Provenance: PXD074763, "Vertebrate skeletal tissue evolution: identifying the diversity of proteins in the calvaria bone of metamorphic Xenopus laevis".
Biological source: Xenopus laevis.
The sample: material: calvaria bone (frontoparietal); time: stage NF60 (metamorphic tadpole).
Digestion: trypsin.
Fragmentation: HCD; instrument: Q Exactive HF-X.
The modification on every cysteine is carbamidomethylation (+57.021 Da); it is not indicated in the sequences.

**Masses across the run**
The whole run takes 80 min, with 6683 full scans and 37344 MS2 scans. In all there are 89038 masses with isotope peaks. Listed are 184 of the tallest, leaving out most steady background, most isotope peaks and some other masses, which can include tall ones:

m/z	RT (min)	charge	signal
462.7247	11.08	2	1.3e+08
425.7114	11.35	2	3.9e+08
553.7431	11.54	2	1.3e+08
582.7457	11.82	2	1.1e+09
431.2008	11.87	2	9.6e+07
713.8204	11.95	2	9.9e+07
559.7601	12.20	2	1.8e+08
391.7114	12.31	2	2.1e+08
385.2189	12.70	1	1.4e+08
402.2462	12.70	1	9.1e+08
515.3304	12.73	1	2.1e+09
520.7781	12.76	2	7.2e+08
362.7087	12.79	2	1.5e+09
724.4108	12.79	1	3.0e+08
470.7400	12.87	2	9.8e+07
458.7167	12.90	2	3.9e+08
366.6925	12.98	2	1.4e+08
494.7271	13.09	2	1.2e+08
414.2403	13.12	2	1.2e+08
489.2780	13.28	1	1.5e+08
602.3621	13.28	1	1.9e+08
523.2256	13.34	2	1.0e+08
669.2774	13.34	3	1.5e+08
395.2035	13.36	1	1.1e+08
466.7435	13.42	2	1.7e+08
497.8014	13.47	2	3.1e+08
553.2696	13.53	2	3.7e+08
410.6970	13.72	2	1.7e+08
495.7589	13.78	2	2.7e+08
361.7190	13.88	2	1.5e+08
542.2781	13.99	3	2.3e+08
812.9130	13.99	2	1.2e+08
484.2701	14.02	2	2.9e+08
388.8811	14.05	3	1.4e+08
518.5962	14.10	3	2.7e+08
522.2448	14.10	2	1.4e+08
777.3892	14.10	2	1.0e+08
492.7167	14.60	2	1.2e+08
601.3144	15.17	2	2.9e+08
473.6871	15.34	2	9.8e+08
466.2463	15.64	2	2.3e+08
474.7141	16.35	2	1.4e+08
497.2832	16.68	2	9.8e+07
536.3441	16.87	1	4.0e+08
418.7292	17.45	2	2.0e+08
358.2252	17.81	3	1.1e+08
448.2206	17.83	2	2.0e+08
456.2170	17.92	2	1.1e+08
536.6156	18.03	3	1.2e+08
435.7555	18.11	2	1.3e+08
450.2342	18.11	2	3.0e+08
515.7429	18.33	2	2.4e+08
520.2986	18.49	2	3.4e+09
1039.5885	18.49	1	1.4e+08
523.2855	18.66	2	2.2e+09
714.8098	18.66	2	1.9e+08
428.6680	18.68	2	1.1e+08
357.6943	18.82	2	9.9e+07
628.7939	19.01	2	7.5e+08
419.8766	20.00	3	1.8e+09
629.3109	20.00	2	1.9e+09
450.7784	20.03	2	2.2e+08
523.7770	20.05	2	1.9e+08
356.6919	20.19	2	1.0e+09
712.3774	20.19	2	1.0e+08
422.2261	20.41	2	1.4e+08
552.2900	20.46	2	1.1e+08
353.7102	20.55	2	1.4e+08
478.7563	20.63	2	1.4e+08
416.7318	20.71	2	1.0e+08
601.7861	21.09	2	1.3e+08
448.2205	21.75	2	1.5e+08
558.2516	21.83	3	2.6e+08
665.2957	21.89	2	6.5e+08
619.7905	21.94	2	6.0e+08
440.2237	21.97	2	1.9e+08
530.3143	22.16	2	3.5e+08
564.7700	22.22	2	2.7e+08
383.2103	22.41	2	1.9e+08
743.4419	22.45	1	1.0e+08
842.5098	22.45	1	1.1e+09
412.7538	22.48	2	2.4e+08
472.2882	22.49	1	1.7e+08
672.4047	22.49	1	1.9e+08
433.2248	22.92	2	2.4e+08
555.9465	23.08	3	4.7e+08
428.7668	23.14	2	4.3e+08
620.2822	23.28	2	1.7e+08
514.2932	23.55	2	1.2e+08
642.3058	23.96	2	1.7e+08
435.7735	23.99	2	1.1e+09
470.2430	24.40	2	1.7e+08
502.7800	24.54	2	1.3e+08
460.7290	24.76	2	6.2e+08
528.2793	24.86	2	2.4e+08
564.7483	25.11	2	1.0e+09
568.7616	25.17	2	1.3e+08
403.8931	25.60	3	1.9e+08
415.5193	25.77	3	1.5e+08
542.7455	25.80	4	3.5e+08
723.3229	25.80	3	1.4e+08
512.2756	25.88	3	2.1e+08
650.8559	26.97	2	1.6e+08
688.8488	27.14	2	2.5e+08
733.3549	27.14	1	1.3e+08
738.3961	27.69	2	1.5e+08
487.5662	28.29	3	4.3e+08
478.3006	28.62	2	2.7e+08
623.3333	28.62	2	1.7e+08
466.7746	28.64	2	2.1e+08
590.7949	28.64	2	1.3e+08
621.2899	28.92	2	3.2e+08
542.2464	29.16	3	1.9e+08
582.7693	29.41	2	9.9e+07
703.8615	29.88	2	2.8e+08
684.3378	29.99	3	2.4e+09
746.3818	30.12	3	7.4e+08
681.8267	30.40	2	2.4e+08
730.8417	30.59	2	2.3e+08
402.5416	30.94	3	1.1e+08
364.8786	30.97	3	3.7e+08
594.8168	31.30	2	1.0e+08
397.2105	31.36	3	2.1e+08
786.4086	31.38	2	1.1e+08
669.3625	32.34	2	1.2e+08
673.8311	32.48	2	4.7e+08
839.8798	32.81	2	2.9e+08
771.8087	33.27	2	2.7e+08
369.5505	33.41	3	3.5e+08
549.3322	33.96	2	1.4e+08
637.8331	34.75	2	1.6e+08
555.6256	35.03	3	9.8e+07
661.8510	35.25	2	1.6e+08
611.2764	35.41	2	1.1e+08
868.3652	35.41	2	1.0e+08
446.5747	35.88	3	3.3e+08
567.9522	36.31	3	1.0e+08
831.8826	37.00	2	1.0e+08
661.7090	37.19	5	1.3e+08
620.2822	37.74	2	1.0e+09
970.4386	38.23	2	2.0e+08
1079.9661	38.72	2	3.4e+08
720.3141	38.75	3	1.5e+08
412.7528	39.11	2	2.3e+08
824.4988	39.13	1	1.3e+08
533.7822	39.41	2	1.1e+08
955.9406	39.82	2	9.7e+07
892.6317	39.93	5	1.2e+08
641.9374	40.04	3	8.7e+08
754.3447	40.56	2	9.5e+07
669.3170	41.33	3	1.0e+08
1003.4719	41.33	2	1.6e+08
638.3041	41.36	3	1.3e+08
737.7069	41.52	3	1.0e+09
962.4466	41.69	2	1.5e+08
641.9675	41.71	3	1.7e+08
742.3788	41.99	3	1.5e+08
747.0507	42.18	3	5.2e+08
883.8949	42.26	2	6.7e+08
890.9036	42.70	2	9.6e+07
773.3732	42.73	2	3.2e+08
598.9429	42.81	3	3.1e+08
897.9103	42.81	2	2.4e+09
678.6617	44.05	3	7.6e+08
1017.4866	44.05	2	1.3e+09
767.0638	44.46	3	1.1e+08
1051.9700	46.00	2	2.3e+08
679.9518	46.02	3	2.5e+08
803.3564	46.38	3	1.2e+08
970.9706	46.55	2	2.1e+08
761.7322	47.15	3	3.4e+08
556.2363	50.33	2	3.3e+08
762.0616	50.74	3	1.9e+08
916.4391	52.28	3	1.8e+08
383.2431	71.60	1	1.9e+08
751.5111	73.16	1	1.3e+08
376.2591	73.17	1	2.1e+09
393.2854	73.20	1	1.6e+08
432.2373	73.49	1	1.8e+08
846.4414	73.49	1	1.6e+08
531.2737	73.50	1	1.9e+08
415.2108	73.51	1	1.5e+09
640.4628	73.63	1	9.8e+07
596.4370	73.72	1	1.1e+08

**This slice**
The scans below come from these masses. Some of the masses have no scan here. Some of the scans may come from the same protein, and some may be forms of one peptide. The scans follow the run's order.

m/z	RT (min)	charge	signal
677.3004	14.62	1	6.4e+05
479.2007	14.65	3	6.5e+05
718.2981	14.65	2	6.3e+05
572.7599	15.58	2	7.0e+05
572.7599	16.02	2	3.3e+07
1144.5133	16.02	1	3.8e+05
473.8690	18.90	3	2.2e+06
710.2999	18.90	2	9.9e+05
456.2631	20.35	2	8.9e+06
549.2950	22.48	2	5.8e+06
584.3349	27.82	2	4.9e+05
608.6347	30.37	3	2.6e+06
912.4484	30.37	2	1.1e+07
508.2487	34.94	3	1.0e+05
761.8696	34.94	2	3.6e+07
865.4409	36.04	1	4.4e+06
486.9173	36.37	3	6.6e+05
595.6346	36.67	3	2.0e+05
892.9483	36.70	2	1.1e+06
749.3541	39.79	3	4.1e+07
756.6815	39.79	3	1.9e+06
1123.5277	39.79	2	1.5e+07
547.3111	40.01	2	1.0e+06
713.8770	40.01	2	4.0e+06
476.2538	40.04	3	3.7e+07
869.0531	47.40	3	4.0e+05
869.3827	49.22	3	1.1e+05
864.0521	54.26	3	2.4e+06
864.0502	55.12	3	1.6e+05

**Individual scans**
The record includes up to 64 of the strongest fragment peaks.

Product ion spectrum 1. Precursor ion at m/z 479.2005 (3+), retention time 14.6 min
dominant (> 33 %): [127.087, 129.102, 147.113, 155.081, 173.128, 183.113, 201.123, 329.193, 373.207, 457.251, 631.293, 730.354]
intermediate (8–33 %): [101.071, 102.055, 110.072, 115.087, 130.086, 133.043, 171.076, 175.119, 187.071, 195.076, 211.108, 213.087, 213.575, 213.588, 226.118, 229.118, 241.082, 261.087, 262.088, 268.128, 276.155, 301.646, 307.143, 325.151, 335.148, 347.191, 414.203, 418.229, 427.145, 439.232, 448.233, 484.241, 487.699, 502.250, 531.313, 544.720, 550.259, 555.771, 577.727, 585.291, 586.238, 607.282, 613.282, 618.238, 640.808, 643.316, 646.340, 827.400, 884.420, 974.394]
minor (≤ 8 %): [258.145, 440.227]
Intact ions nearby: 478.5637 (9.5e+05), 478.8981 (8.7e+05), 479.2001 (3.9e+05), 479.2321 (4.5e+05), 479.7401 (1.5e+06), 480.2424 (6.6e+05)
Hits: {"SIM(ox)NGGCDHLCR": 0.99}
From: Coagulation factor IX (f9.S, A4VCE8)
Peak assignments:
* 110.072 = immonium H
* 133.043 = immonium C(cam)
* 173.128 = a2
* 175.119 = y1
* 183.113 = b2-H2O
* 201.123 = b2
* 335.148 = y2
* 448.233 = y3
* 487.699 = y8^2
* 544.720 = y9^2
* 585.291 = y4
* 586.238 = y10-CH4SO^2
* 618.238 = y10^2
* 974.394 = y8

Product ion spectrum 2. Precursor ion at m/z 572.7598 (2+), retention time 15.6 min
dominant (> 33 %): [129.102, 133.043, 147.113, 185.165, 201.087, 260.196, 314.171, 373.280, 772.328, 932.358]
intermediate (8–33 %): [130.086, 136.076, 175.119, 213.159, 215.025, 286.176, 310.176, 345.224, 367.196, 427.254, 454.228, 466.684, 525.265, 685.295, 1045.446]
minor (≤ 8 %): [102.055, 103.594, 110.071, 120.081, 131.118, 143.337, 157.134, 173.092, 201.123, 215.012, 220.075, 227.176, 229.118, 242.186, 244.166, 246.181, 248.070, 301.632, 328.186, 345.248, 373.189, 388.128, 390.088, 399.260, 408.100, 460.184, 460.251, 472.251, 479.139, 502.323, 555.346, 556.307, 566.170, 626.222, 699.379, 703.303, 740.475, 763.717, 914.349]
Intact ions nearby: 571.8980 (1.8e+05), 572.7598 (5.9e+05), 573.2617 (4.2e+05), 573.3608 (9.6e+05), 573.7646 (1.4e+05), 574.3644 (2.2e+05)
Hits: {"VICSCASGYK": 0.99}
From: Coagulation factor IX (f9.S, A4VCE8)
Peak assignments:
* 129.102 = y1-H2O
* 130.086 = y1-NH3
* 133.043 = immonium C(cam)
* 136.076 = immonium Y
* 147.113 = y1
* 185.165 = a2
* 213.159 = b2
* 220.075 = int(CS-CO)
* 248.070 = int(CS)
* 310.176 = y2
* 367.196 = y3
* 373.189 = b3
* 390.088 = int(CSC-H2O)
* 408.100 = int(CSC)
* 454.228 = y4
* 466.684 = y8^2
* 479.139 = int(CSCA)
* 525.265 = y5
* 685.295 = y6
* 772.328 = y7
* 914.349 = y8-H2O
* 932.358 = y8
* 1045.446 = y9

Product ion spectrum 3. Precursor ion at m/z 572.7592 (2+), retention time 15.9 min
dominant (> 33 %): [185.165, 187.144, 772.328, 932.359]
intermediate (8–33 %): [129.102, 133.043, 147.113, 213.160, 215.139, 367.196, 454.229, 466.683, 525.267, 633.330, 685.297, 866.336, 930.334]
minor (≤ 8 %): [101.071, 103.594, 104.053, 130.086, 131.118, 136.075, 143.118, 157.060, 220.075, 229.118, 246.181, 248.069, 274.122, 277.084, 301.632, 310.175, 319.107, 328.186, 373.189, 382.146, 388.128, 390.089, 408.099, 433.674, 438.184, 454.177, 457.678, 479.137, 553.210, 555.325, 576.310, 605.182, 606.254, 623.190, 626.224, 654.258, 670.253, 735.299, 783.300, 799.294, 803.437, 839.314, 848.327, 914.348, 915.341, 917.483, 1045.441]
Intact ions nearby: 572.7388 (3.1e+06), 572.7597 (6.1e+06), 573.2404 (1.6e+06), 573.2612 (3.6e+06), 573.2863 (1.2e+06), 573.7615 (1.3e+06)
Same precursor as scan 2 and at about the same time. The peaks in common include that scan's y3, y4, y5, y6, y7, y8, y8^2 and y9.
Hits: {"VICSCASGYK": 0.99}
From: Coagulation factor IX (f9.S, A4VCE8)
Peak assignments:
* 129.102 = y1-H2O
* 130.086 = y1-NH3
* 133.043 = immonium C(cam)
* 136.075 = immonium Y
* 147.113 = y1
* 185.165 = a2
* 213.160 = b2
* 220.075 = int(CS-CO)
* 248.069 = int(CS)
* 274.122 = int(IC)
* 310.175 = y2
* 319.107 = int(SCA)
* 367.196 = y3
* 373.189 = b3
* 390.089 = int(CSC-H2O)
* 408.099 = int(CSC)
* 454.229 = y4
* 457.678 = y8-H2O^2
* 466.683 = y8^2
* 479.137 = int(CSCA)
* 525.267 = y5
* 685.297 = y6
* 772.328 = y7
* 914.348 = y8-H2O
* 932.359 = y8
* 1045.441 = y9

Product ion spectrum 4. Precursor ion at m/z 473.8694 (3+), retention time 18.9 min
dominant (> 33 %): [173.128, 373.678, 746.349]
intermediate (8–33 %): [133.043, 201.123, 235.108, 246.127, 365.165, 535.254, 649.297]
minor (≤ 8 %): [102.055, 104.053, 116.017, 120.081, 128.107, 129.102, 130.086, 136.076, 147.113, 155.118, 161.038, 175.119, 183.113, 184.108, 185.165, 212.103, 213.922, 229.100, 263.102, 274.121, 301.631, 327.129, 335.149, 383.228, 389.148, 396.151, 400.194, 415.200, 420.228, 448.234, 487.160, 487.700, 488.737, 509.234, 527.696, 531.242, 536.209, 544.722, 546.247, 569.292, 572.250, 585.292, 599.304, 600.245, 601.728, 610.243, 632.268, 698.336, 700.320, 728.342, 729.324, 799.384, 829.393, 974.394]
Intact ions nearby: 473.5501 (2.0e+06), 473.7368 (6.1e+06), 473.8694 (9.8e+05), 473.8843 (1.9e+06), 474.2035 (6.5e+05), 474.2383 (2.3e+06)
Relative to scan 1, this peptide measures about 15.99 Da lighter. The peaks in common include that scan's b2, y1, y2, y3, y4, y8, y8^2 and y9^2. Shifted by that mass, divided by the ion's charge: that scan's y10^2 to 610.243.
Hits: {"SIMNGGCDHLCR": 0.98}
From: Coagulation factor IX (f9.S, A4VCE8)
Peak assignments:
* 104.053 = immonium M
* 133.043 = immonium C(cam)
* 173.128 = a2
* 175.119 = y1
* 183.113 = b2-H2O
* 201.123 = b2
* 335.149 = y2
* 448.234 = y3
* 487.700 = y8^2
* 536.209 = y9-NH3^2
* 544.722 = y9^2
* 585.292 = y4
* 601.728 = y10-NH3^2
* 610.243 = y10^2
* 700.320 = y5
* 974.394 = y8

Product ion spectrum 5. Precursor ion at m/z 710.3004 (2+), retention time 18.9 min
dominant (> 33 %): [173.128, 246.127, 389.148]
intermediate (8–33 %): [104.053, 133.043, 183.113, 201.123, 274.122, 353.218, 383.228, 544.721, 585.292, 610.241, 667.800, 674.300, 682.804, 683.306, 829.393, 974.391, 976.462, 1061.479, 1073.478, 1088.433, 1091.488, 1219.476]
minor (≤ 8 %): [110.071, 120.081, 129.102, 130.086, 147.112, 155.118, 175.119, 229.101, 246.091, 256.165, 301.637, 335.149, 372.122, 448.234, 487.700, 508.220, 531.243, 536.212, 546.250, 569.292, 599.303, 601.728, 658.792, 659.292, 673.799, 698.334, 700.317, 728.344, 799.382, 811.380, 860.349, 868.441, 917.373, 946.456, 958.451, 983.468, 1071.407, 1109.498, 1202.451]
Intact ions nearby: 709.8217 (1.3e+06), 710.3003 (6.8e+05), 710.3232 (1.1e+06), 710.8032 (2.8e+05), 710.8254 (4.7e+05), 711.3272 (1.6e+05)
The same neutral mass as scan 4, in a different charge state and at about the same time. Shared peaks include that scan's y2, y3, y4, y5, y8, y8^2, y9^2 and y10^2.
Hits: {"SIMNGGCDHLCR": 0.99}
From: Coagulation factor IX (f9.S, A4VCE8)
Peak assignments:
* 104.053 = immonium M
* 110.071 = immonium H
* 133.043 = immonium C(cam)
* 173.128 = a2
* 175.119 = y1
* 183.113 = b2-H2O
* 201.123 = b2
* 335.149 = y2
* 448.234 = y3
* 487.700 = y8^2
* 536.212 = y9-NH3^2
* 544.721 = y9^2
* 585.292 = y4
* 601.728 = y10-NH3^2
* 610.241 = y10^2
* 700.317 = y5
* 860.349 = y6
* 917.373 = y7
* 974.391 = y8
* 1071.407 = y9-NH3
* 1088.433 = y9
* 1202.451 = y10-NH3
* 1219.476 = y10

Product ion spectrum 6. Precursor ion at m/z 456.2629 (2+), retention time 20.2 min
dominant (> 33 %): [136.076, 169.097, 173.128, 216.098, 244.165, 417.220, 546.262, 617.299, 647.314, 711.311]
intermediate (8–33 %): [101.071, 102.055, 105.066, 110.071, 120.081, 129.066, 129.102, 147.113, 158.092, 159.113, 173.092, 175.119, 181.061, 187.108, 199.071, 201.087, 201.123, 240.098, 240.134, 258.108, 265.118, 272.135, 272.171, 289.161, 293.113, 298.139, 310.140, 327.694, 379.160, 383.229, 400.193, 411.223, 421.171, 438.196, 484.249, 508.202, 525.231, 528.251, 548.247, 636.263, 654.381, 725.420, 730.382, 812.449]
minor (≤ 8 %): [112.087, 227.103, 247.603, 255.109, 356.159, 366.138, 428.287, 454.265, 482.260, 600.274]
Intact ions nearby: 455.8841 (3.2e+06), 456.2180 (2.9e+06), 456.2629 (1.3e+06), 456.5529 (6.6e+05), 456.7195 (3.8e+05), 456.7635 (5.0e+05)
Hits: {"VSAPEALPK": 0.99}
From: Coagulation factor IX (f9.S, A4VCE8)
Peak assignments:
* 102.055 = immonium E
* 129.102 = y1-H2O
* 147.113 = y1
* 159.113 = a2
* 169.097 = b2-H2O
* 187.108 = b2
* 240.134 = b3-H2O
* 244.165 = y2
* 327.694 = y6^2
* 428.287 = y4
* 654.381 = y6
* 725.420 = y7
* 812.449 = y8

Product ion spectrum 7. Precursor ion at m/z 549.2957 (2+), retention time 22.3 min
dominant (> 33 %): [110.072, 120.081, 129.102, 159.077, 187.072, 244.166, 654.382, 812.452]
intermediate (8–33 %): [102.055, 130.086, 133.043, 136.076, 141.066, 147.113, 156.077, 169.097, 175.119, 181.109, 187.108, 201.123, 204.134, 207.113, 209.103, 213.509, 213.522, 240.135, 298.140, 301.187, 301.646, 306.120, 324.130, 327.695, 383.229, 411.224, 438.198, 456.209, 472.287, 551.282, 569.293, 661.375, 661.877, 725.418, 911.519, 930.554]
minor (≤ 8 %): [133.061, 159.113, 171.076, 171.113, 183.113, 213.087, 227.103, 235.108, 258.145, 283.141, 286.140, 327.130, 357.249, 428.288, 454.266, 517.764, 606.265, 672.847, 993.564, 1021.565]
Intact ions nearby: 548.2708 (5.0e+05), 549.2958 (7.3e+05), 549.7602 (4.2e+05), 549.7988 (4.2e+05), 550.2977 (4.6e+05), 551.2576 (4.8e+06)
Relative to scan 6, the neutral mass is about 186.07 Da heavier. Recurring here: that scan's y1, y2, y4, y6, y6^2, y7 and y8.
Hits: {"GEVSAPEALPK": 0.99}
From: Coagulation factor IX (f9.S, A4VCE8)
Peak assignments:
* 102.055 = immonium E
* 129.102 = y1-H2O
* 130.086 = y1-NH3
* 147.113 = y1
* 159.077 = a2
* 187.072 = b2
* 244.166 = y2
* 258.145 = a3
* 286.140 = b3
* 298.140 = int(APE)
* 327.695 = y6^2
* 357.249 = y3
* 411.224 = int(PEAL)
* 428.288 = y4
* 654.382 = y6
* 725.418 = y7
* 812.452 = y8
* 911.519 = y9

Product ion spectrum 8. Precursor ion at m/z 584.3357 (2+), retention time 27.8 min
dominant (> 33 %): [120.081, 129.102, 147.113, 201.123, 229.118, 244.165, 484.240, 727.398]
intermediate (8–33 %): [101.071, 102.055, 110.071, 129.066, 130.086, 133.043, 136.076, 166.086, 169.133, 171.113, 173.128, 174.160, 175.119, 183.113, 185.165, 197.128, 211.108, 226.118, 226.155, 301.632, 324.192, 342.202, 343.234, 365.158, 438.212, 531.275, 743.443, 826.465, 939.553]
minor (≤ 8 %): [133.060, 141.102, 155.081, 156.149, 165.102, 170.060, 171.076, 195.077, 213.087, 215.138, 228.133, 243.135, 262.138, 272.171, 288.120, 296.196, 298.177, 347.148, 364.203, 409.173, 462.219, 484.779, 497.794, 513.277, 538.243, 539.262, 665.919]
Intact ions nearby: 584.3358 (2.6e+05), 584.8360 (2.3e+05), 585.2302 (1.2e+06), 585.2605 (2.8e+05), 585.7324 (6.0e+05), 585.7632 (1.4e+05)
Hits: {"EVIVPVTADPK": 0.99}
From: Coagulation factor IX (f9.S, A4VCE8)
Peak assignments:
* 102.055 = a1
* 129.102 = y1-H2O
* 130.086 = y1-NH3
* 147.113 = y1
* 201.123 = a2
* 211.108 = b2-H2O
* 226.155 = y2-H2O
* 229.118 = b2
* 244.165 = y2
* 288.120 = int(TAD)
* 296.196 = int(VPV)
* 298.177 = int(PVT)
* 324.192 = b3-H2O
* 342.202 = b3
* 364.203 = y7^2
* 484.240 = int(PVTAD)
* 531.275 = y5
* 727.398 = y7
* 826.465 = y8
* 939.553 = y9

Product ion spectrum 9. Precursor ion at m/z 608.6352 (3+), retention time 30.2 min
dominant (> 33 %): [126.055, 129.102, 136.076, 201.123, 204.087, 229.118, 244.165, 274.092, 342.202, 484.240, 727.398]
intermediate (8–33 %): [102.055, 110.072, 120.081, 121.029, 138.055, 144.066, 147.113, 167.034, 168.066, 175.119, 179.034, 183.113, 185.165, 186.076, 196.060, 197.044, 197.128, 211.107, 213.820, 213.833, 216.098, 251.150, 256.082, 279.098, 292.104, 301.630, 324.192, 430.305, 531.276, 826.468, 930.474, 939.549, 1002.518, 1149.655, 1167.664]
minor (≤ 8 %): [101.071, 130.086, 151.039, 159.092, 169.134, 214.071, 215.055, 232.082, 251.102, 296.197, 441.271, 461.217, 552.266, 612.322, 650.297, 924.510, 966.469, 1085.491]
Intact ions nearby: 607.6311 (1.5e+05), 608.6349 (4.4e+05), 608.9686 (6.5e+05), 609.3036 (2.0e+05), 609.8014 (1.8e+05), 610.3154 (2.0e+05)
Hits: {"EVIVPVT(O-HexNAc1Hex1NeuAc1)ADPK": 0.90}
From: Coagulation factor IX (f9.S, A4VCE8)
Peak assignments:
* 102.055 = a1
* 129.102 = y1-H2O
* 130.086 = y1-NH3
* 138.055 = HexNAc fragment
* 144.066 = HexNAc fragment
* 147.113 = y1
* 168.066 = HexNAc-2H2O
* 169.134 = int(VP-CO)
* 186.076 = HexNAc-H2O
* 197.128 = int(VP)
* 201.123 = a2
* 204.087 = HexNAc
* 211.107 = b2-H2O
* 229.118 = b2
* 244.165 = y2
* 274.092 = NeuAc-H2O
* 292.104 = NeuAc
* 296.197 = int(VPV)
* 324.192 = b3-H2O
* 342.202 = b3
* 441.271 = b4
* 484.240 = int(PVTAD)
* 531.276 = y5
* 727.398 = y7
* 826.468 = y8
* 924.510 = b9
* 939.549 = y9
* 1167.664 = Y0

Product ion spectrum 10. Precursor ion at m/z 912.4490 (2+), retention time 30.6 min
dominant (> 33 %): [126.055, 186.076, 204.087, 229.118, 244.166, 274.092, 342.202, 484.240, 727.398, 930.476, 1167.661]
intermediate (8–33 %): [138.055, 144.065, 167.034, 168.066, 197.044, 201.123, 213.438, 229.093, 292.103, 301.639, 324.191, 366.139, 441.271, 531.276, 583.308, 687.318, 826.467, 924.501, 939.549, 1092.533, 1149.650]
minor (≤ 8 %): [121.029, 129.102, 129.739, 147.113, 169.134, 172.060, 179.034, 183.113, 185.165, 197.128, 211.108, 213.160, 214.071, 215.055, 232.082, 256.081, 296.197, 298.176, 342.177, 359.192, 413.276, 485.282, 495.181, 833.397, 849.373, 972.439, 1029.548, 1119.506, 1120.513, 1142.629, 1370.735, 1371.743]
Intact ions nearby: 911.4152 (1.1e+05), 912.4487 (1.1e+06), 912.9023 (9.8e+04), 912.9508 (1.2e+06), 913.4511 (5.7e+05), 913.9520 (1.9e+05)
Hits: {"EVIVPVT(O-HexNAc1Hex1NeuAc1)ADPK": 0.90}
From: Coagulation factor IX (f9.S, A4VCE8)
Peak assignments:
* 129.102 = y1-H2O
* 138.055 = HexNAc fragment
* 144.065 = HexNAc fragment
* 147.113 = y1
* 168.066 = HexNAc-2H2O
* 169.134 = int(VP-CO)
* 185.165 = int(VI-CO)
* 186.076 = HexNAc-H2O
* 197.128 = int(VP)
* 201.123 = a2
* 204.087 = HexNAc
* 211.108 = b2-H2O
* 213.160 = int(VI)
* 229.118 = b2
* 244.166 = y2
* 274.092 = NeuAc-H2O
* 292.103 = NeuAc
* 296.197 = int(VPV)
* 298.176 = int(PVT)
* 324.191 = b3-H2O
* 342.202 = b3
* 359.192 = y3
* 366.139 = HexHexNAc
* 413.276 = a4
* 441.271 = b4
* 484.240 = int(PVTAD)
* 531.276 = y5
* 727.398 = y7
* 826.467 = y8
* 924.501 = b9
* 939.549 = y9
* 1167.661 = Y0
* 1370.735 = Y1

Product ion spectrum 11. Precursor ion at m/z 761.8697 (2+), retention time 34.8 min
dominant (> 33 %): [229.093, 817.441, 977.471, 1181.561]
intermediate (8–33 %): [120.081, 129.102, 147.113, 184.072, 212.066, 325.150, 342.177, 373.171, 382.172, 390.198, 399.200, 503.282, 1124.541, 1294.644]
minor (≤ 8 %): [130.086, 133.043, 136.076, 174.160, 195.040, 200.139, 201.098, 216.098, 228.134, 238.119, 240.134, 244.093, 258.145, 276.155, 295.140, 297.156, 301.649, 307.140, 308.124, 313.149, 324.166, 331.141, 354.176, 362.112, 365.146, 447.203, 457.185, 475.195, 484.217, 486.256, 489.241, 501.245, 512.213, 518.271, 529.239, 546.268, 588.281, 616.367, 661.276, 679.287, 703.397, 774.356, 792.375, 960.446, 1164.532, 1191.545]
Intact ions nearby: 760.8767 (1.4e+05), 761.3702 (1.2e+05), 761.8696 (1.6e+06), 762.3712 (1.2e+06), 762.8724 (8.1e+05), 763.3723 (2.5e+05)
Hits: {"NNLGFCGGSIINEK": 0.99}
From: Coagulation factor IX (f9.S, A4VCE8)
Peak assignments:
* 120.081 = immonium F
* 129.102 = y1-H2O
* 130.086 = y1-NH3
* 133.043 = immonium C(cam)
* 147.113 = y1
* 200.139 = int(NL-CO)
* 201.098 = a2
* 212.066 = b2-NH3
* 216.098 = int(NE-CO)
* 228.134 = int(NL)
* 229.093 = b2
* 244.093 = int(NE)
* 258.145 = y2-H2O
* 276.155 = y2
* 324.166 = b3-H2O
* 325.150 = b3-NH3
* 342.177 = b3
* 362.112 = int(CGGS)
* 373.171 = y3-NH3
* 382.172 = b4-NH3
* 390.198 = y3
* 399.200 = b4
* 486.256 = y4-NH3
* 489.241 = y9^2
* 503.282 = y4
* 518.271 = a5
* 529.239 = b5-NH3
* 546.268 = b5
* 616.367 = y5
* 703.397 = y6
* 817.441 = y8
* 960.446 = y9-NH3
* 977.471 = y9
* 1124.541 = y10
* 1164.532 = y11-NH3
* 1181.561 = y11
* 1294.644 = y12

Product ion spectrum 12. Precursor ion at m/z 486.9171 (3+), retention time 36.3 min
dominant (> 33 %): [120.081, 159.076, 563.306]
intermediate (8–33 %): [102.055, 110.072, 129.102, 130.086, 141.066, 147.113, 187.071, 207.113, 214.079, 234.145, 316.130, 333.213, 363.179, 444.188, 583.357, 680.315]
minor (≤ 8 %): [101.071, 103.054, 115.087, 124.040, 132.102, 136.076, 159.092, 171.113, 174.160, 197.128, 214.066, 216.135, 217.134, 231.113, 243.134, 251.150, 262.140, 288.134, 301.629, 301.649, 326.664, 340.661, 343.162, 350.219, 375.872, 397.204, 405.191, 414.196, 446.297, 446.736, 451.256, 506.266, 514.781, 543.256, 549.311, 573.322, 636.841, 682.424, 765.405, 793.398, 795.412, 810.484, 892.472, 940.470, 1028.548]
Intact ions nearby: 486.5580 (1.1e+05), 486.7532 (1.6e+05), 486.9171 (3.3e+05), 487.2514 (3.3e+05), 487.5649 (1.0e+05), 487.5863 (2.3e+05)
Hits: {"GEFPW(diox)QVHLVSK": 0.90}
From: Coagulation factor IX (f9.S, A4VCE8)
Peak assignments:
* 101.071 = immonium Q
* 102.055 = immonium E
* 110.072 = immonium H
* 120.081 = immonium F
* 129.102 = y1-H2O
* 130.086 = y1-NH3
* 147.113 = y1
* 159.076 = a2
* 159.092 = immonium W
* 187.071 = b2
* 216.135 = y2-H2O
* 234.145 = y2
* 251.150 = int(HL)
* 316.130 = b3-H2O
* 333.213 = y3
* 350.219 = int(VHL)
* 375.872 = y9^3
* 444.188 = int(PW(diox)Q)
* 446.297 = y4
* 506.266 = y8-NH3^2
* 514.781 = y8^2
* 543.256 = int(PW(diox)QV)
* 563.306 = y9^2
* 583.357 = y5
* 636.841 = y10^2
* 680.315 = int(PW(diox)QVH)
* 682.424 = y6
* 793.398 = int(PW(diox)QVHL)
* 810.484 = y7
* 1028.548 = y8

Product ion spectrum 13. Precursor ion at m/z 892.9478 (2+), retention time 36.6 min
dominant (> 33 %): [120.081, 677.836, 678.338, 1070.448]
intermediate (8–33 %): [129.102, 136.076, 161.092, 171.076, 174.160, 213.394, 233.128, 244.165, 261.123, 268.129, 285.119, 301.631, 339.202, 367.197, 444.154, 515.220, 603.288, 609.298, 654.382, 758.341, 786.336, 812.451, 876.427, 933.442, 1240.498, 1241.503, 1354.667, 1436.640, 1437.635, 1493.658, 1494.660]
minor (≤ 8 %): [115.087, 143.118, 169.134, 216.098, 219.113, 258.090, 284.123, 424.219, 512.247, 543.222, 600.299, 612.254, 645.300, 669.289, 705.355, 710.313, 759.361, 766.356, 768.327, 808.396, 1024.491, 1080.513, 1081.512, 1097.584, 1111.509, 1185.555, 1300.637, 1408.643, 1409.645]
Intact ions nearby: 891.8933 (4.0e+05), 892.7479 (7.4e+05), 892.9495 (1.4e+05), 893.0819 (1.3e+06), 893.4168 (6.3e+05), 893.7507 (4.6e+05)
Against scan 7, this peptide measures about 687.30 Da heavier. The peaks in common include scan 7's y2, y6 and y8.
Hits: {"AVPYPCGEVSAPEALPK": 0.90}
From: Coagulation factor IX (f9.S, A4VCE8)
Peak assignments:
* 129.102 = y1-H2O
* 136.076 = immonium Y
* 143.118 = a2
* 244.165 = y2
* 654.382 = y6
* 677.836 = y13^2
* 678.338 = y13^2 isotope
* 812.451 = y8
* 1097.584 = y11
* 1354.667 = y13

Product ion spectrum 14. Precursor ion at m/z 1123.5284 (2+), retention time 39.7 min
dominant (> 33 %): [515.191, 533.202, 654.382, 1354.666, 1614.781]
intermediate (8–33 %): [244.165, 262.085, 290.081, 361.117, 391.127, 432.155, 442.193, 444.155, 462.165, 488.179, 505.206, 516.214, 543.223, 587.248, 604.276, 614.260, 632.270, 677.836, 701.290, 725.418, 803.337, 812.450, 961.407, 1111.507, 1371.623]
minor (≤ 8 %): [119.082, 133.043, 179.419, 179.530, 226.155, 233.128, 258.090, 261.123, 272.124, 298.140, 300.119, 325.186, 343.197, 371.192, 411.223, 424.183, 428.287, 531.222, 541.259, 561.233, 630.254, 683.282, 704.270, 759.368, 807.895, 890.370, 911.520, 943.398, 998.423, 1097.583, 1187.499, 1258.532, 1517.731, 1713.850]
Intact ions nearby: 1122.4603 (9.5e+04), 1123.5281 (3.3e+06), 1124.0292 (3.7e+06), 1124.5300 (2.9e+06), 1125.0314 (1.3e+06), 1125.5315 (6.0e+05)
Relative to scan 13, the neutral mass is about 461.16 Da heavier. The peaks in common include that scan's y2, y6, y8, y11, y13 and y13^2.
Hits: {"TCEAAVPYPCGEVSAPEALPK": 0.99}
From: Coagulation factor IX (f9.S, A4VCE8)
Peak assignments:
* 133.043 = immonium C(cam)
* 226.155 = y2-H2O
* 233.128 = int(PY-CO)
* 244.165 = y2
* 258.090 = int(PC)
* 261.123 = int(PY)
* 262.085 = b2
* 272.124 = int(EAA)
* 290.081 = int(CE)
* 298.140 = int(APE)
* 361.117 = int(CEA)
* 371.192 = int(EAAV)
* 391.127 = b3
* 411.223 = int(PEAL)
* 428.287 = y4
* 432.155 = int(CEAA)
* 444.155 = b4-H2O
* 462.165 = b4
* 505.206 = a5
* 515.191 = b5-H2O
* 533.202 = b5
* 543.223 = int(PCGEV)
* 604.276 = a6
* 614.260 = b6-H2O
* 630.254 = int(PCGEVS)
* 632.270 = b6
* 654.382 = y6
* 677.836 = y13^2
* 704.270 = int(PYPCGE)
* 725.418 = y7
* 759.368 = y14^2
* 807.895 = y15^2
* 812.450 = y8
* 911.520 = y9
* 1097.583 = y11
* 1354.666 = y13
* 1517.731 = y14
* 1614.781 = y15
* 1713.850 = y16

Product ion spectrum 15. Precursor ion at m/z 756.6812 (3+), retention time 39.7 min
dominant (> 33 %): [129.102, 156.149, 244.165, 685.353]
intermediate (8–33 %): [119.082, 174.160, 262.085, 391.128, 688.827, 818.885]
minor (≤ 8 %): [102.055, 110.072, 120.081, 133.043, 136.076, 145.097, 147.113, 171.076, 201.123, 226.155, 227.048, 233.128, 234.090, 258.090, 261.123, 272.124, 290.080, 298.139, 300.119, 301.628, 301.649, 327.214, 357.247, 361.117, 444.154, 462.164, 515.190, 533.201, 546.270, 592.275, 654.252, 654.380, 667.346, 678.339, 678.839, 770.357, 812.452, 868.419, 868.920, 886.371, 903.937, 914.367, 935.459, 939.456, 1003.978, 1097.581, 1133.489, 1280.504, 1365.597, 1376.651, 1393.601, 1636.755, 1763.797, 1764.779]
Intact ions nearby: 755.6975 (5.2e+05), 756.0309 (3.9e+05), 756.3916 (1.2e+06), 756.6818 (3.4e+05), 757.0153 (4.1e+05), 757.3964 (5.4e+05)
Compared with scan 14, this peptide measures about 21.98 Da heavier. Recurring here: scan 14's b2, b3, b4, b5, y2, y6 and y8. Moved by the same mass, divided by the ion's charge: that scan's y13 to 1376.651, y13^2 to 688.827, y14^2 to 770.357, y15 to 1636.755, y15^2 to 818.885.
Hits: {"TCEAAVPYPCGEVSAPEALPK, carrying a sodium ion in place of a proton (+21.982 Da) at an undetermined site": 0.90}
From: Coagulation factor IX (f9.S, A4VCE8)
Peak assignments:
* 102.055 = immonium E
* 129.102 = y1-H2O
* 133.043 = immonium C(cam)
* 136.076 = immonium Y
* 147.113 = y1
* 226.155 = y2-H2O
* 234.090 = a2
* 244.165 = y2
* 262.085 = b2
* 272.124 = int(EAA)
* 298.139 = int(APE)
* 357.247 = y3
* 361.117 = int(CEA)
* 391.128 = b3
* 444.154 = b4-H2O
* 462.164 = b4
* 515.190 = b5-H2O
* 533.201 = b5
* 654.380 = y6
* 688.827 = y13^2
* 770.357 = y14^2
* 812.452 = y8
* 818.885 = y15^2
* 868.419 = y16^2
* 868.920 = y16^2 isotope
* 903.937 = y17^2
* 939.456 = y18^2
* 1003.978 = y19^2
* 1376.651 = y13
* 1636.755 = y15

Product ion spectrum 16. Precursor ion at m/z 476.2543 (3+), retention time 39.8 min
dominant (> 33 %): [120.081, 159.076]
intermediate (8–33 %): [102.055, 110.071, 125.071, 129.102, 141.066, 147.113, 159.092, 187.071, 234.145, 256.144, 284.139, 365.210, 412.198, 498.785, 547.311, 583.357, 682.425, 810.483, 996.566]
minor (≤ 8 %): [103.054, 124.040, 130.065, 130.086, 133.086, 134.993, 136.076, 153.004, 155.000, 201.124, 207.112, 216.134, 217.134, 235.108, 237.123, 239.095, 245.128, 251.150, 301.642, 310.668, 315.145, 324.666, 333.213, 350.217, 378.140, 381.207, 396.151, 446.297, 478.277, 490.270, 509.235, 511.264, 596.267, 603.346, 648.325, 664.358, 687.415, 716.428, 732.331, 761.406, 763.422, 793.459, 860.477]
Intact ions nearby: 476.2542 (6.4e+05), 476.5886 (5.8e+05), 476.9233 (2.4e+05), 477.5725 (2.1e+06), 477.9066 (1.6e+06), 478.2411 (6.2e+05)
Relative to scan 12, the neutral mass is about 31.99 Da lighter. Recurring here: that scan's b2, y1, y2, y3, y4, y5, y6 and y7. Moved by the same mass, divided by the ion's charge: that scan's y8 to 996.566, y8^2 to 498.785, y9^2 to 547.311, y9^3 to 365.210.
Hits: {"GEFPWQVHLVSK": 0.99}
From: Coagulation factor IX (f9.S, A4VCE8)
Peak assignments:
* 102.055 = immonium E
* 110.071 = immonium H
* 120.081 = immonium F
* 129.102 = y1-H2O
* 130.086 = y1-NH3
* 147.113 = y1
* 159.076 = a2
* 159.092 = immonium W
* 187.071 = b2
* 216.134 = y2-H2O
* 217.134 = int(FP-CO)
* 234.145 = y2
* 245.128 = int(FP)
* 251.150 = int(HL)
* 256.144 = int(PW-CO)
* 284.139 = int(PW)
* 315.145 = int(WQ)
* 333.213 = y3
* 350.217 = int(VHL)
* 365.210 = y9^3
* 412.198 = int(PWQ)
* 446.297 = y4
* 478.277 = int(QVHL)
* 490.270 = y8-NH3^2
* 498.785 = y8^2
* 511.264 = int(PWQV)
* 547.311 = y9^2
* 583.357 = y5
* 648.325 = int(PWQVH)
* 682.425 = y6
* 761.406 = int(PWQVHL)
* 793.459 = y7-NH3
* 810.483 = y7
* 996.566 = y8

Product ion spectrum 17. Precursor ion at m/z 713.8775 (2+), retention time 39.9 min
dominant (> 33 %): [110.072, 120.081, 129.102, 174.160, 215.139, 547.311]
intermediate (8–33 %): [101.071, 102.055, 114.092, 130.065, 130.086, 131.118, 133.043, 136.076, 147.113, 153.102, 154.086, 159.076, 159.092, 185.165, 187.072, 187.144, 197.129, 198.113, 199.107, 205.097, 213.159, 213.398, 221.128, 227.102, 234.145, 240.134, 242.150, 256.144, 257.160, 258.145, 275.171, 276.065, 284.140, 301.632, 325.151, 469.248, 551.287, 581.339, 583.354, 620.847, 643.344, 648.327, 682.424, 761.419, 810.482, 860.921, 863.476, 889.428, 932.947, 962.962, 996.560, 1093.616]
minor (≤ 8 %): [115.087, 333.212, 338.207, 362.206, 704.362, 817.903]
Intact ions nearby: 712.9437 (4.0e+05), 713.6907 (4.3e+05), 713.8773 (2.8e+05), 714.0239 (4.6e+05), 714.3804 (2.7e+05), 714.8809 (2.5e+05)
The same neutral mass as scan 16, in a different charge state and at about the same time. Shared peaks include scan 16's y1, y2, y3, y5, y6, y7, y8 and y9^2.
Hits: {"GEFPWQVHLVSK": 0.99}
From: Coagulation factor IX (f9.S, A4VCE8)
Peak assignments:
* 101.071 = immonium Q
* 102.055 = immonium E
* 110.072 = immonium H
* 120.081 = immonium F
* 129.102 = y1-H2O
* 130.086 = y1-NH3
* 147.113 = y1
* 159.076 = a2
* 159.092 = immonium W
* 187.072 = b2
* 234.145 = y2
* 333.212 = y3
* 547.311 = y9^2
* 583.354 = y5
* 620.847 = y10^2
* 648.327 = int(PWQVH)
* 682.424 = y6
* 810.482 = y7
* 996.560 = y8
* 1093.616 = y9

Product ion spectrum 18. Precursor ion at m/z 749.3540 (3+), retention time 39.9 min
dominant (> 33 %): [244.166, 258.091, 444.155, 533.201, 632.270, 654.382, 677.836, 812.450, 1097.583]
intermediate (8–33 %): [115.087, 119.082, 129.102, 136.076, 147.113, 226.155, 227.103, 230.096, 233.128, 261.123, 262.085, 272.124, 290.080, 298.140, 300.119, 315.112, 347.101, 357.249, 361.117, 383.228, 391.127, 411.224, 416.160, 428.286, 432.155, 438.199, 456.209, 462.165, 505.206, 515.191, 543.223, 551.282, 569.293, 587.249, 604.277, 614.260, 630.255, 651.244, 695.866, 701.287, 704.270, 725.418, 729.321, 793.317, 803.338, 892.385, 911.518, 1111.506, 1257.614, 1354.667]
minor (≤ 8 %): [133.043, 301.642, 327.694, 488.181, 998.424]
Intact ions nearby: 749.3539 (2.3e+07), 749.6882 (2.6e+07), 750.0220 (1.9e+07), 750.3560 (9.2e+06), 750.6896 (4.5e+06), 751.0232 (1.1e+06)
The same neutral mass as scan 14, in a different charge state and at about the same time. Recurring here: that scan's y4, y6, y7, y8, y9, y11, y13 and y13^2.
Hits: {"TCEAAVPYPCGEVSAPEALPK": 0.99}
From: Coagulation factor IX (f9.S, A4VCE8)
Peak assignments:
* 129.102 = y1-H2O
* 133.043 = immonium C(cam)
* 136.076 = immonium Y
* 147.113 = y1
* 226.155 = y2-H2O
* 227.103 = int(PE)
* 230.096 = int(PC-CO)
* 233.128 = int(PY-CO)
* 244.166 = y2
* 258.091 = int(PC)
* 261.123 = int(PY)
* 262.085 = b2
* 272.124 = int(EAA)
* 290.080 = int(CE)
* 298.140 = int(APE)
* 315.112 = int(PCG)
* 327.694 = y6^2
* 347.101 = int(CGE)
* 357.249 = y3
* 361.117 = int(CEA)
* 391.127 = b3
* 411.224 = int(PEAL)
* 428.286 = y4
* 432.155 = int(CEAA)
* 444.155 = b4-H2O
* 462.165 = b4
* 505.206 = a5
* 515.191 = b5-H2O
* 533.201 = b5
* 543.223 = int(PCGEV)
* 604.277 = a6
* 614.260 = b6-H2O
* 630.255 = int(PCGEVS)
* 632.270 = b6
* 654.382 = y6
* 677.836 = y13^2
* 704.270 = int(PYPCGE)
* 725.418 = y7
* 729.321 = b7
* 812.450 = y8
* 892.385 = b8
* 911.518 = y9
* 1097.583 = y11
* 1257.614 = y12
* 1354.667 = y13

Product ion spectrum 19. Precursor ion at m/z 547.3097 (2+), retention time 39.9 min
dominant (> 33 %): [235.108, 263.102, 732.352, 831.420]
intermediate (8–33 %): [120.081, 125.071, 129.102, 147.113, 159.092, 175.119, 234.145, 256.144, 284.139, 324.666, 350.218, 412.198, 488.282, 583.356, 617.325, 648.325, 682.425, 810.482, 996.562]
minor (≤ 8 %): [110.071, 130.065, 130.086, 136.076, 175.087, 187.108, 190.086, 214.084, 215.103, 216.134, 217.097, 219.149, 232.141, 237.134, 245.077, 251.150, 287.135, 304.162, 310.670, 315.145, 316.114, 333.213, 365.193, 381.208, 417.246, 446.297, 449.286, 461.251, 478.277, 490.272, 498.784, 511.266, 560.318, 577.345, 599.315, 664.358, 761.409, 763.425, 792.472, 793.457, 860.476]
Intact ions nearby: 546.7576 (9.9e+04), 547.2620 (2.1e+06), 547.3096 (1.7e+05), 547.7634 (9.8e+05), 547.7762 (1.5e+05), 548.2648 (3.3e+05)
Compared with scan 17, the neutral mass is about 333.14 Da lighter. The two peak together, so the shorter may have broken off the longer in the ion source. Recurring here: scan 17's y1, y2, y3, y5, y6, y7 and y8.
Hits: {"PWQVHLVSK": 0.99}
From: Coagulation factor IX (f9.S, A4VCE8)
Peak assignments:
* 110.071 = immonium H
* 129.102 = y1-H2O
* 130.086 = y1-NH3
* 147.113 = y1
* 159.092 = immonium W
* 216.134 = y2-H2O
* 234.145 = y2
* 256.144 = a2
* 284.139 = b2
* 324.666 = b5^2
* 333.213 = y3
* 350.218 = int(VHL)
* 365.193 = int(QVH)
* 381.208 = b6^2
* 412.198 = b3
* 446.297 = y4
* 449.286 = int(VHLV)
* 478.277 = int(QVHL)
* 490.272 = y8-NH3^2
* 498.784 = y8^2
* 511.266 = b4
* 583.356 = y5
* 648.325 = b5
* 682.425 = y6
* 761.409 = b6
* 792.472 = y7-H2O
* 793.457 = y7-NH3
* 810.482 = y7
* 860.476 = b7
* 996.562 = y8

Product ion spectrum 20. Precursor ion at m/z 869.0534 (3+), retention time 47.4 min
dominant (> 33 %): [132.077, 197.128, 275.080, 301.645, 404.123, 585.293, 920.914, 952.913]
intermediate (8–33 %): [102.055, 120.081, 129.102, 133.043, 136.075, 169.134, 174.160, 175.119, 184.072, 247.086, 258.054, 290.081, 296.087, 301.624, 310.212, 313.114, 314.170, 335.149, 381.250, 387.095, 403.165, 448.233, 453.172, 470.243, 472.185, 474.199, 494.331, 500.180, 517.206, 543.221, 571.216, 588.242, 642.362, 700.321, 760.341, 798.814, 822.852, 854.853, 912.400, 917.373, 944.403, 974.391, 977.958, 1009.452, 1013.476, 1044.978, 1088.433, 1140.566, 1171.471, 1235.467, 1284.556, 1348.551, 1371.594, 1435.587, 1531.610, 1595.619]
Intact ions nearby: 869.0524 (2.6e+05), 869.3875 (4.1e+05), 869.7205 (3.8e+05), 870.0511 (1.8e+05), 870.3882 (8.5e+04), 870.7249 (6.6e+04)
Against scan 1, this peptide measures about 1169.56 Da heavier. The peaks in common include that scan's y1, y2, y3, y4 and y8.
Hits: {"NCELALPVICSIM(ox)NGGCDHLCR": 0.99}
From: Coagulation factor IX (f9.S, A4VCE8)
Peak assignments:
* 102.055 = immonium E
* 133.043 = immonium C(cam)
* 169.134 = int(PV-CO)
* 175.119 = y1
* 197.128 = int(PV)
* 247.086 = a2
* 258.054 = b2-NH3
* 275.080 = b2
* 290.081 = int(CE)
* 310.212 = int(LPV)
* 314.170 = int(ELA)
* 335.149 = y2
* 381.250 = int(ALPV)
* 387.095 = b3-NH3
* 403.165 = int(CEL)
* 404.123 = b3
* 448.233 = y3
* 470.243 = int(PVIC)
* 474.199 = int(CELA)
* 500.180 = b4-NH3
* 517.206 = b4
* 571.216 = b5-NH3
* 585.293 = y4
* 588.242 = b5
* 700.321 = y5
* 822.852 = y14-CH4SO^2
* 854.853 = y14^2
* 917.373 = y7
* 920.914 = y16-CH4SO^2
* 944.403 = y16-NH3^2
* 952.913 = y16^2
* 974.391 = y8
* 1009.452 = y17^2
* 1044.978 = y18^2
* 1088.433 = y9
* 1171.471 = y10-CH4SO
* 1235.467 = y10
* 1284.556 = y11-CH4SO
* 1348.551 = y11
* 1371.594 = y12-CH4SO
* 1435.587 = y12
* 1531.610 = y13-CH4SO
* 1595.619 = y13

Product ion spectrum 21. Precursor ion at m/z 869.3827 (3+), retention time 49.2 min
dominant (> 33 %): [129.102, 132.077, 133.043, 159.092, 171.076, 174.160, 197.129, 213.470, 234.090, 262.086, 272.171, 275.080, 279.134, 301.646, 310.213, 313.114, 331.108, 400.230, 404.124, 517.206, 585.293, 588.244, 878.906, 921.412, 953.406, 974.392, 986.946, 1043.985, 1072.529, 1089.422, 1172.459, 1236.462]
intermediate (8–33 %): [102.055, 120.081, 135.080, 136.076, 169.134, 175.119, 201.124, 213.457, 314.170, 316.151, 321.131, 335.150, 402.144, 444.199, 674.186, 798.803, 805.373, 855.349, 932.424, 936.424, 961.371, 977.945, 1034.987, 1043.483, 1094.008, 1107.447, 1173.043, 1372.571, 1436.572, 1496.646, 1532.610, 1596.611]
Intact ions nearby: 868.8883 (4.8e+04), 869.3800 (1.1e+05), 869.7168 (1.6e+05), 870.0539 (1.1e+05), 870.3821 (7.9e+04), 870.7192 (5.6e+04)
Compared with scan 20, this peptide measures about 0.99 Da heavier. Shared peaks include that scan's b2, b3, b4, b5, y1, y2, y4 and y8. Shifted by that mass, divided by the ion's charge: that scan's y9 to 1089.422, y10 to 1236.462, y12 to 1436.572, y13 to 1596.611, y14^2 to 855.349.
Hits: {"NCELALPVICSIM(ox)N(deam)GGCDHLCR": 0.99}
From: Coagulation factor IX (f9.S, A4VCE8)
Peak assignments:
* 102.055 = immonium E
* 133.043 = immonium C(cam)
* 175.119 = y1
* 275.080 = b2
* 310.213 = int(LPV)
* 314.170 = int(ELA)
* 335.150 = y2
* 404.124 = b3
* 517.206 = b4
* 585.293 = y4
* 588.244 = b5
* 798.803 = y13^2
* 855.349 = y14^2
* 921.412 = y16-CH4SO^2
* 953.406 = y16^2
* 974.392 = y8
* 1089.422 = y9
* 1172.459 = y10-CH4SO
* 1236.462 = y10
* 1372.571 = y12-CH4SO
* 1436.572 = y12
* 1532.610 = y13-CH4SO
* 1596.611 = y13

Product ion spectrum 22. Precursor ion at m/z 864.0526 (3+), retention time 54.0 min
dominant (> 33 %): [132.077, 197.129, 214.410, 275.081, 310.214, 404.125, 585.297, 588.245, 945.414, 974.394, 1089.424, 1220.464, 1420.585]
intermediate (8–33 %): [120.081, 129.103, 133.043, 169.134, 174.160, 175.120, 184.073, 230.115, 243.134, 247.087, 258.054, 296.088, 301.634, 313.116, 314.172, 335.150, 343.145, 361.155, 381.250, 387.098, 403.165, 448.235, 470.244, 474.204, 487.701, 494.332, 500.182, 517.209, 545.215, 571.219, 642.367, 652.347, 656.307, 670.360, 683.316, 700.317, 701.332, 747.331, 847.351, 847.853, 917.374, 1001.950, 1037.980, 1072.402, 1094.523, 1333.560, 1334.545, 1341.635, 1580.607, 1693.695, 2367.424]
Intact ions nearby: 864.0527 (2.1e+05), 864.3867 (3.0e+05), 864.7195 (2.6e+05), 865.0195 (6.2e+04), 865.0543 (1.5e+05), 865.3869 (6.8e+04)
Relative to scan 21, this peptide measures about 15.99 Da lighter. Shared peaks include that scan's b3, b4, b5, y1, y2, y4, y8 and y9. Moved by the same mass, divided by the ion's charge: that scan's y10 to 1220.464, y12 to 1420.585, y13 to 1580.607, y14^2 to 847.351, y16^2 to 945.414.
Hits: {"NCELALPVICSIMN(deam)GGCDHLCR": 0.99}
From: Coagulation factor IX (f9.S, A4VCE8)
Peak assignments:
* 133.043 = immonium C(cam)
* 169.134 = int(PV-CO)
* 175.120 = y1
* 197.129 = int(PV)
* 243.134 = int(EL)
* 247.087 = a2
* 258.054 = b2-NH3
* 275.081 = b2
* 310.214 = int(LPV)
* 314.172 = int(ELA)
* 335.150 = y2
* 343.145 = int(ICS-H2O)
* 361.155 = int(ICS)
* 381.250 = int(ALPV)
* 387.098 = b3-NH3
* 403.165 = int(CEL)
* 404.125 = b3
* 448.235 = y3
* 470.244 = int(PVIC)
* 474.204 = int(CELA)
* 487.701 = y8^2
* 500.182 = b4-NH3
* 517.209 = b4
* 545.215 = y9^2
* 571.219 = b5-NH3
* 585.297 = y4
* 588.245 = b5
* 670.360 = int(PVICSI)
* 683.316 = b6-H2O
* 700.317 = y5
* 701.332 = b6
* 847.351 = y14^2
* 847.853 = y14^2 isotope
* 917.374 = y7
* 945.414 = y16^2
* 974.394 = y8
* 1001.950 = y17^2
* 1072.402 = y9-NH3
* 1089.424 = y9
* 1220.464 = y10
* 1333.560 = y11
* 1420.585 = y12
* 1580.607 = y13
* 1693.695 = y14

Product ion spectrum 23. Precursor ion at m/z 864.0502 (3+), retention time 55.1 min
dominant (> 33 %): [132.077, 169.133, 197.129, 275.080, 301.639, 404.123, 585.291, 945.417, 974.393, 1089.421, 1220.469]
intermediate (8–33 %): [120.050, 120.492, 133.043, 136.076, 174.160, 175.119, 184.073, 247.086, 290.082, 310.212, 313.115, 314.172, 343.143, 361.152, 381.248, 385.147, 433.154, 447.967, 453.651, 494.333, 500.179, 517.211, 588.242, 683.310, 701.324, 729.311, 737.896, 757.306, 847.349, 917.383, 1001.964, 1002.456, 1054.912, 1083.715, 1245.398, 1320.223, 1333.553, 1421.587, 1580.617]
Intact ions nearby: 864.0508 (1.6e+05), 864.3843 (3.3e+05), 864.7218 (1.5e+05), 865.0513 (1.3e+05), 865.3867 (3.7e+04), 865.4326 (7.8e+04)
The same precursor as scan 22. Shared peaks include scan 22's y8, y9, y10, y11, y13, y14^2, y16^2 and y17^2.
Hits: {"NCELALPVICSIMN(deam)GGCDHLCR": 0.99}
From: Coagulation factor IX (f9.S, A4VCE8)
Peak assignments:
* 133.043 = immonium C(cam)
* 169.133 = int(PV-CO)
* 175.119 = y1
* 197.129 = int(PV)
* 247.086 = a2
* 275.080 = b2
* 290.082 = int(CE)
* 310.212 = int(LPV)
* 314.172 = int(ELA)
* 343.143 = int(ICS-H2O)
* 361.152 = int(ICS)
* 381.248 = int(ALPV)
* 404.123 = b3
* 500.179 = b4-NH3
* 517.211 = b4
* 585.291 = y4
* 588.242 = b5
* 683.310 = b6-H2O
* 701.324 = b6
* 847.349 = y14^2
* 917.383 = y7
* 945.417 = y16^2
* 974.393 = y8
* 1001.964 = y17^2
* 1002.456 = y17^2 isotope
* 1089.421 = y9
* 1220.469 = y10
* 1333.553 = y11
* 1580.617 = y13

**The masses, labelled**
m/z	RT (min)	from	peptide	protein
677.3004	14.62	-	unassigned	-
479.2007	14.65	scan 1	SIM(ox)NGGCDHLCR	f9.S
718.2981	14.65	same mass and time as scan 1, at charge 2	SIM(ox)NGGCDHLCR	f9.S
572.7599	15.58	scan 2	VICSCASGYK	f9.S
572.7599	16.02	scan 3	VICSCASGYK	f9.S
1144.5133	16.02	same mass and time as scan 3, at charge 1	VICSCASGYK	f9.S
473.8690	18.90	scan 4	SIMNGGCDHLCR	f9.S
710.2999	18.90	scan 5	SIMNGGCDHLCR	f9.S
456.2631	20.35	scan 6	VSAPEALPK	f9.S
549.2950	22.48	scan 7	GEVSAPEALPK	f9.S
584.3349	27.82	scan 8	EVIVPVTADPK	f9.S
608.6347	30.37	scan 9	EVIVPVT(O-HexNAc1Hex1NeuAc1)ADPK	f9.S
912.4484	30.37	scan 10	EVIVPVT(O-HexNAc1Hex1NeuAc1)ADPK	f9.S
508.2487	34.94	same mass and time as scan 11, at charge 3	NNLGFCGGSIINEK	f9.S
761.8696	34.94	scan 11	NNLGFCGGSIINEK	f9.S
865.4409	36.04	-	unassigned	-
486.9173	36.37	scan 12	GEFPW(diox)QVHLVSK	f9.S
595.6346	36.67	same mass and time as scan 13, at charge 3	AVPYPCGEVSAPEALPK	f9.S
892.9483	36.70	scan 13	AVPYPCGEVSAPEALPK	f9.S
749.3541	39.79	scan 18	TCEAAVPYPCGEVSAPEALPK	f9.S
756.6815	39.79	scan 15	TCEAAVPYPCGEVSAPEALPK plus a sodium ion in place of a proton (+21.982 Da), site not determined	f9.S
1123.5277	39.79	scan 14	TCEAAVPYPCGEVSAPEALPK	f9.S
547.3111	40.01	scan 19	PWQVHLVSK	f9.S
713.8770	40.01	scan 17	GEFPWQVHLVSK	f9.S
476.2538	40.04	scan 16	GEFPWQVHLVSK	f9.S
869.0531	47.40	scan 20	NCELALPVICSIM(ox)NGGCDHLCR	f9.S
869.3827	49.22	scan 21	NCELALPVICSIM(ox)N(deam)GGCDHLCR	f9.S
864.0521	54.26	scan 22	NCELALPVICSIMN(deam)GGCDHLCR	f9.S
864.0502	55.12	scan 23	NCELALPVICSIMN(deam)GGCDHLCR	f9.S

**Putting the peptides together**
- Scans 1, 2, 3, 4, 5, 6, 7, 8, 9, 10, 11, 12, 13, 14, 15, 16, 17, 18, 19, 20, 21, 22 and 23: 11 peptides of Coagulation factor IX (f9.S, A4VCE8). These scans cover residues 120-141, 148-157, 164-184, 212-222 and 234-259 of its 461 residues.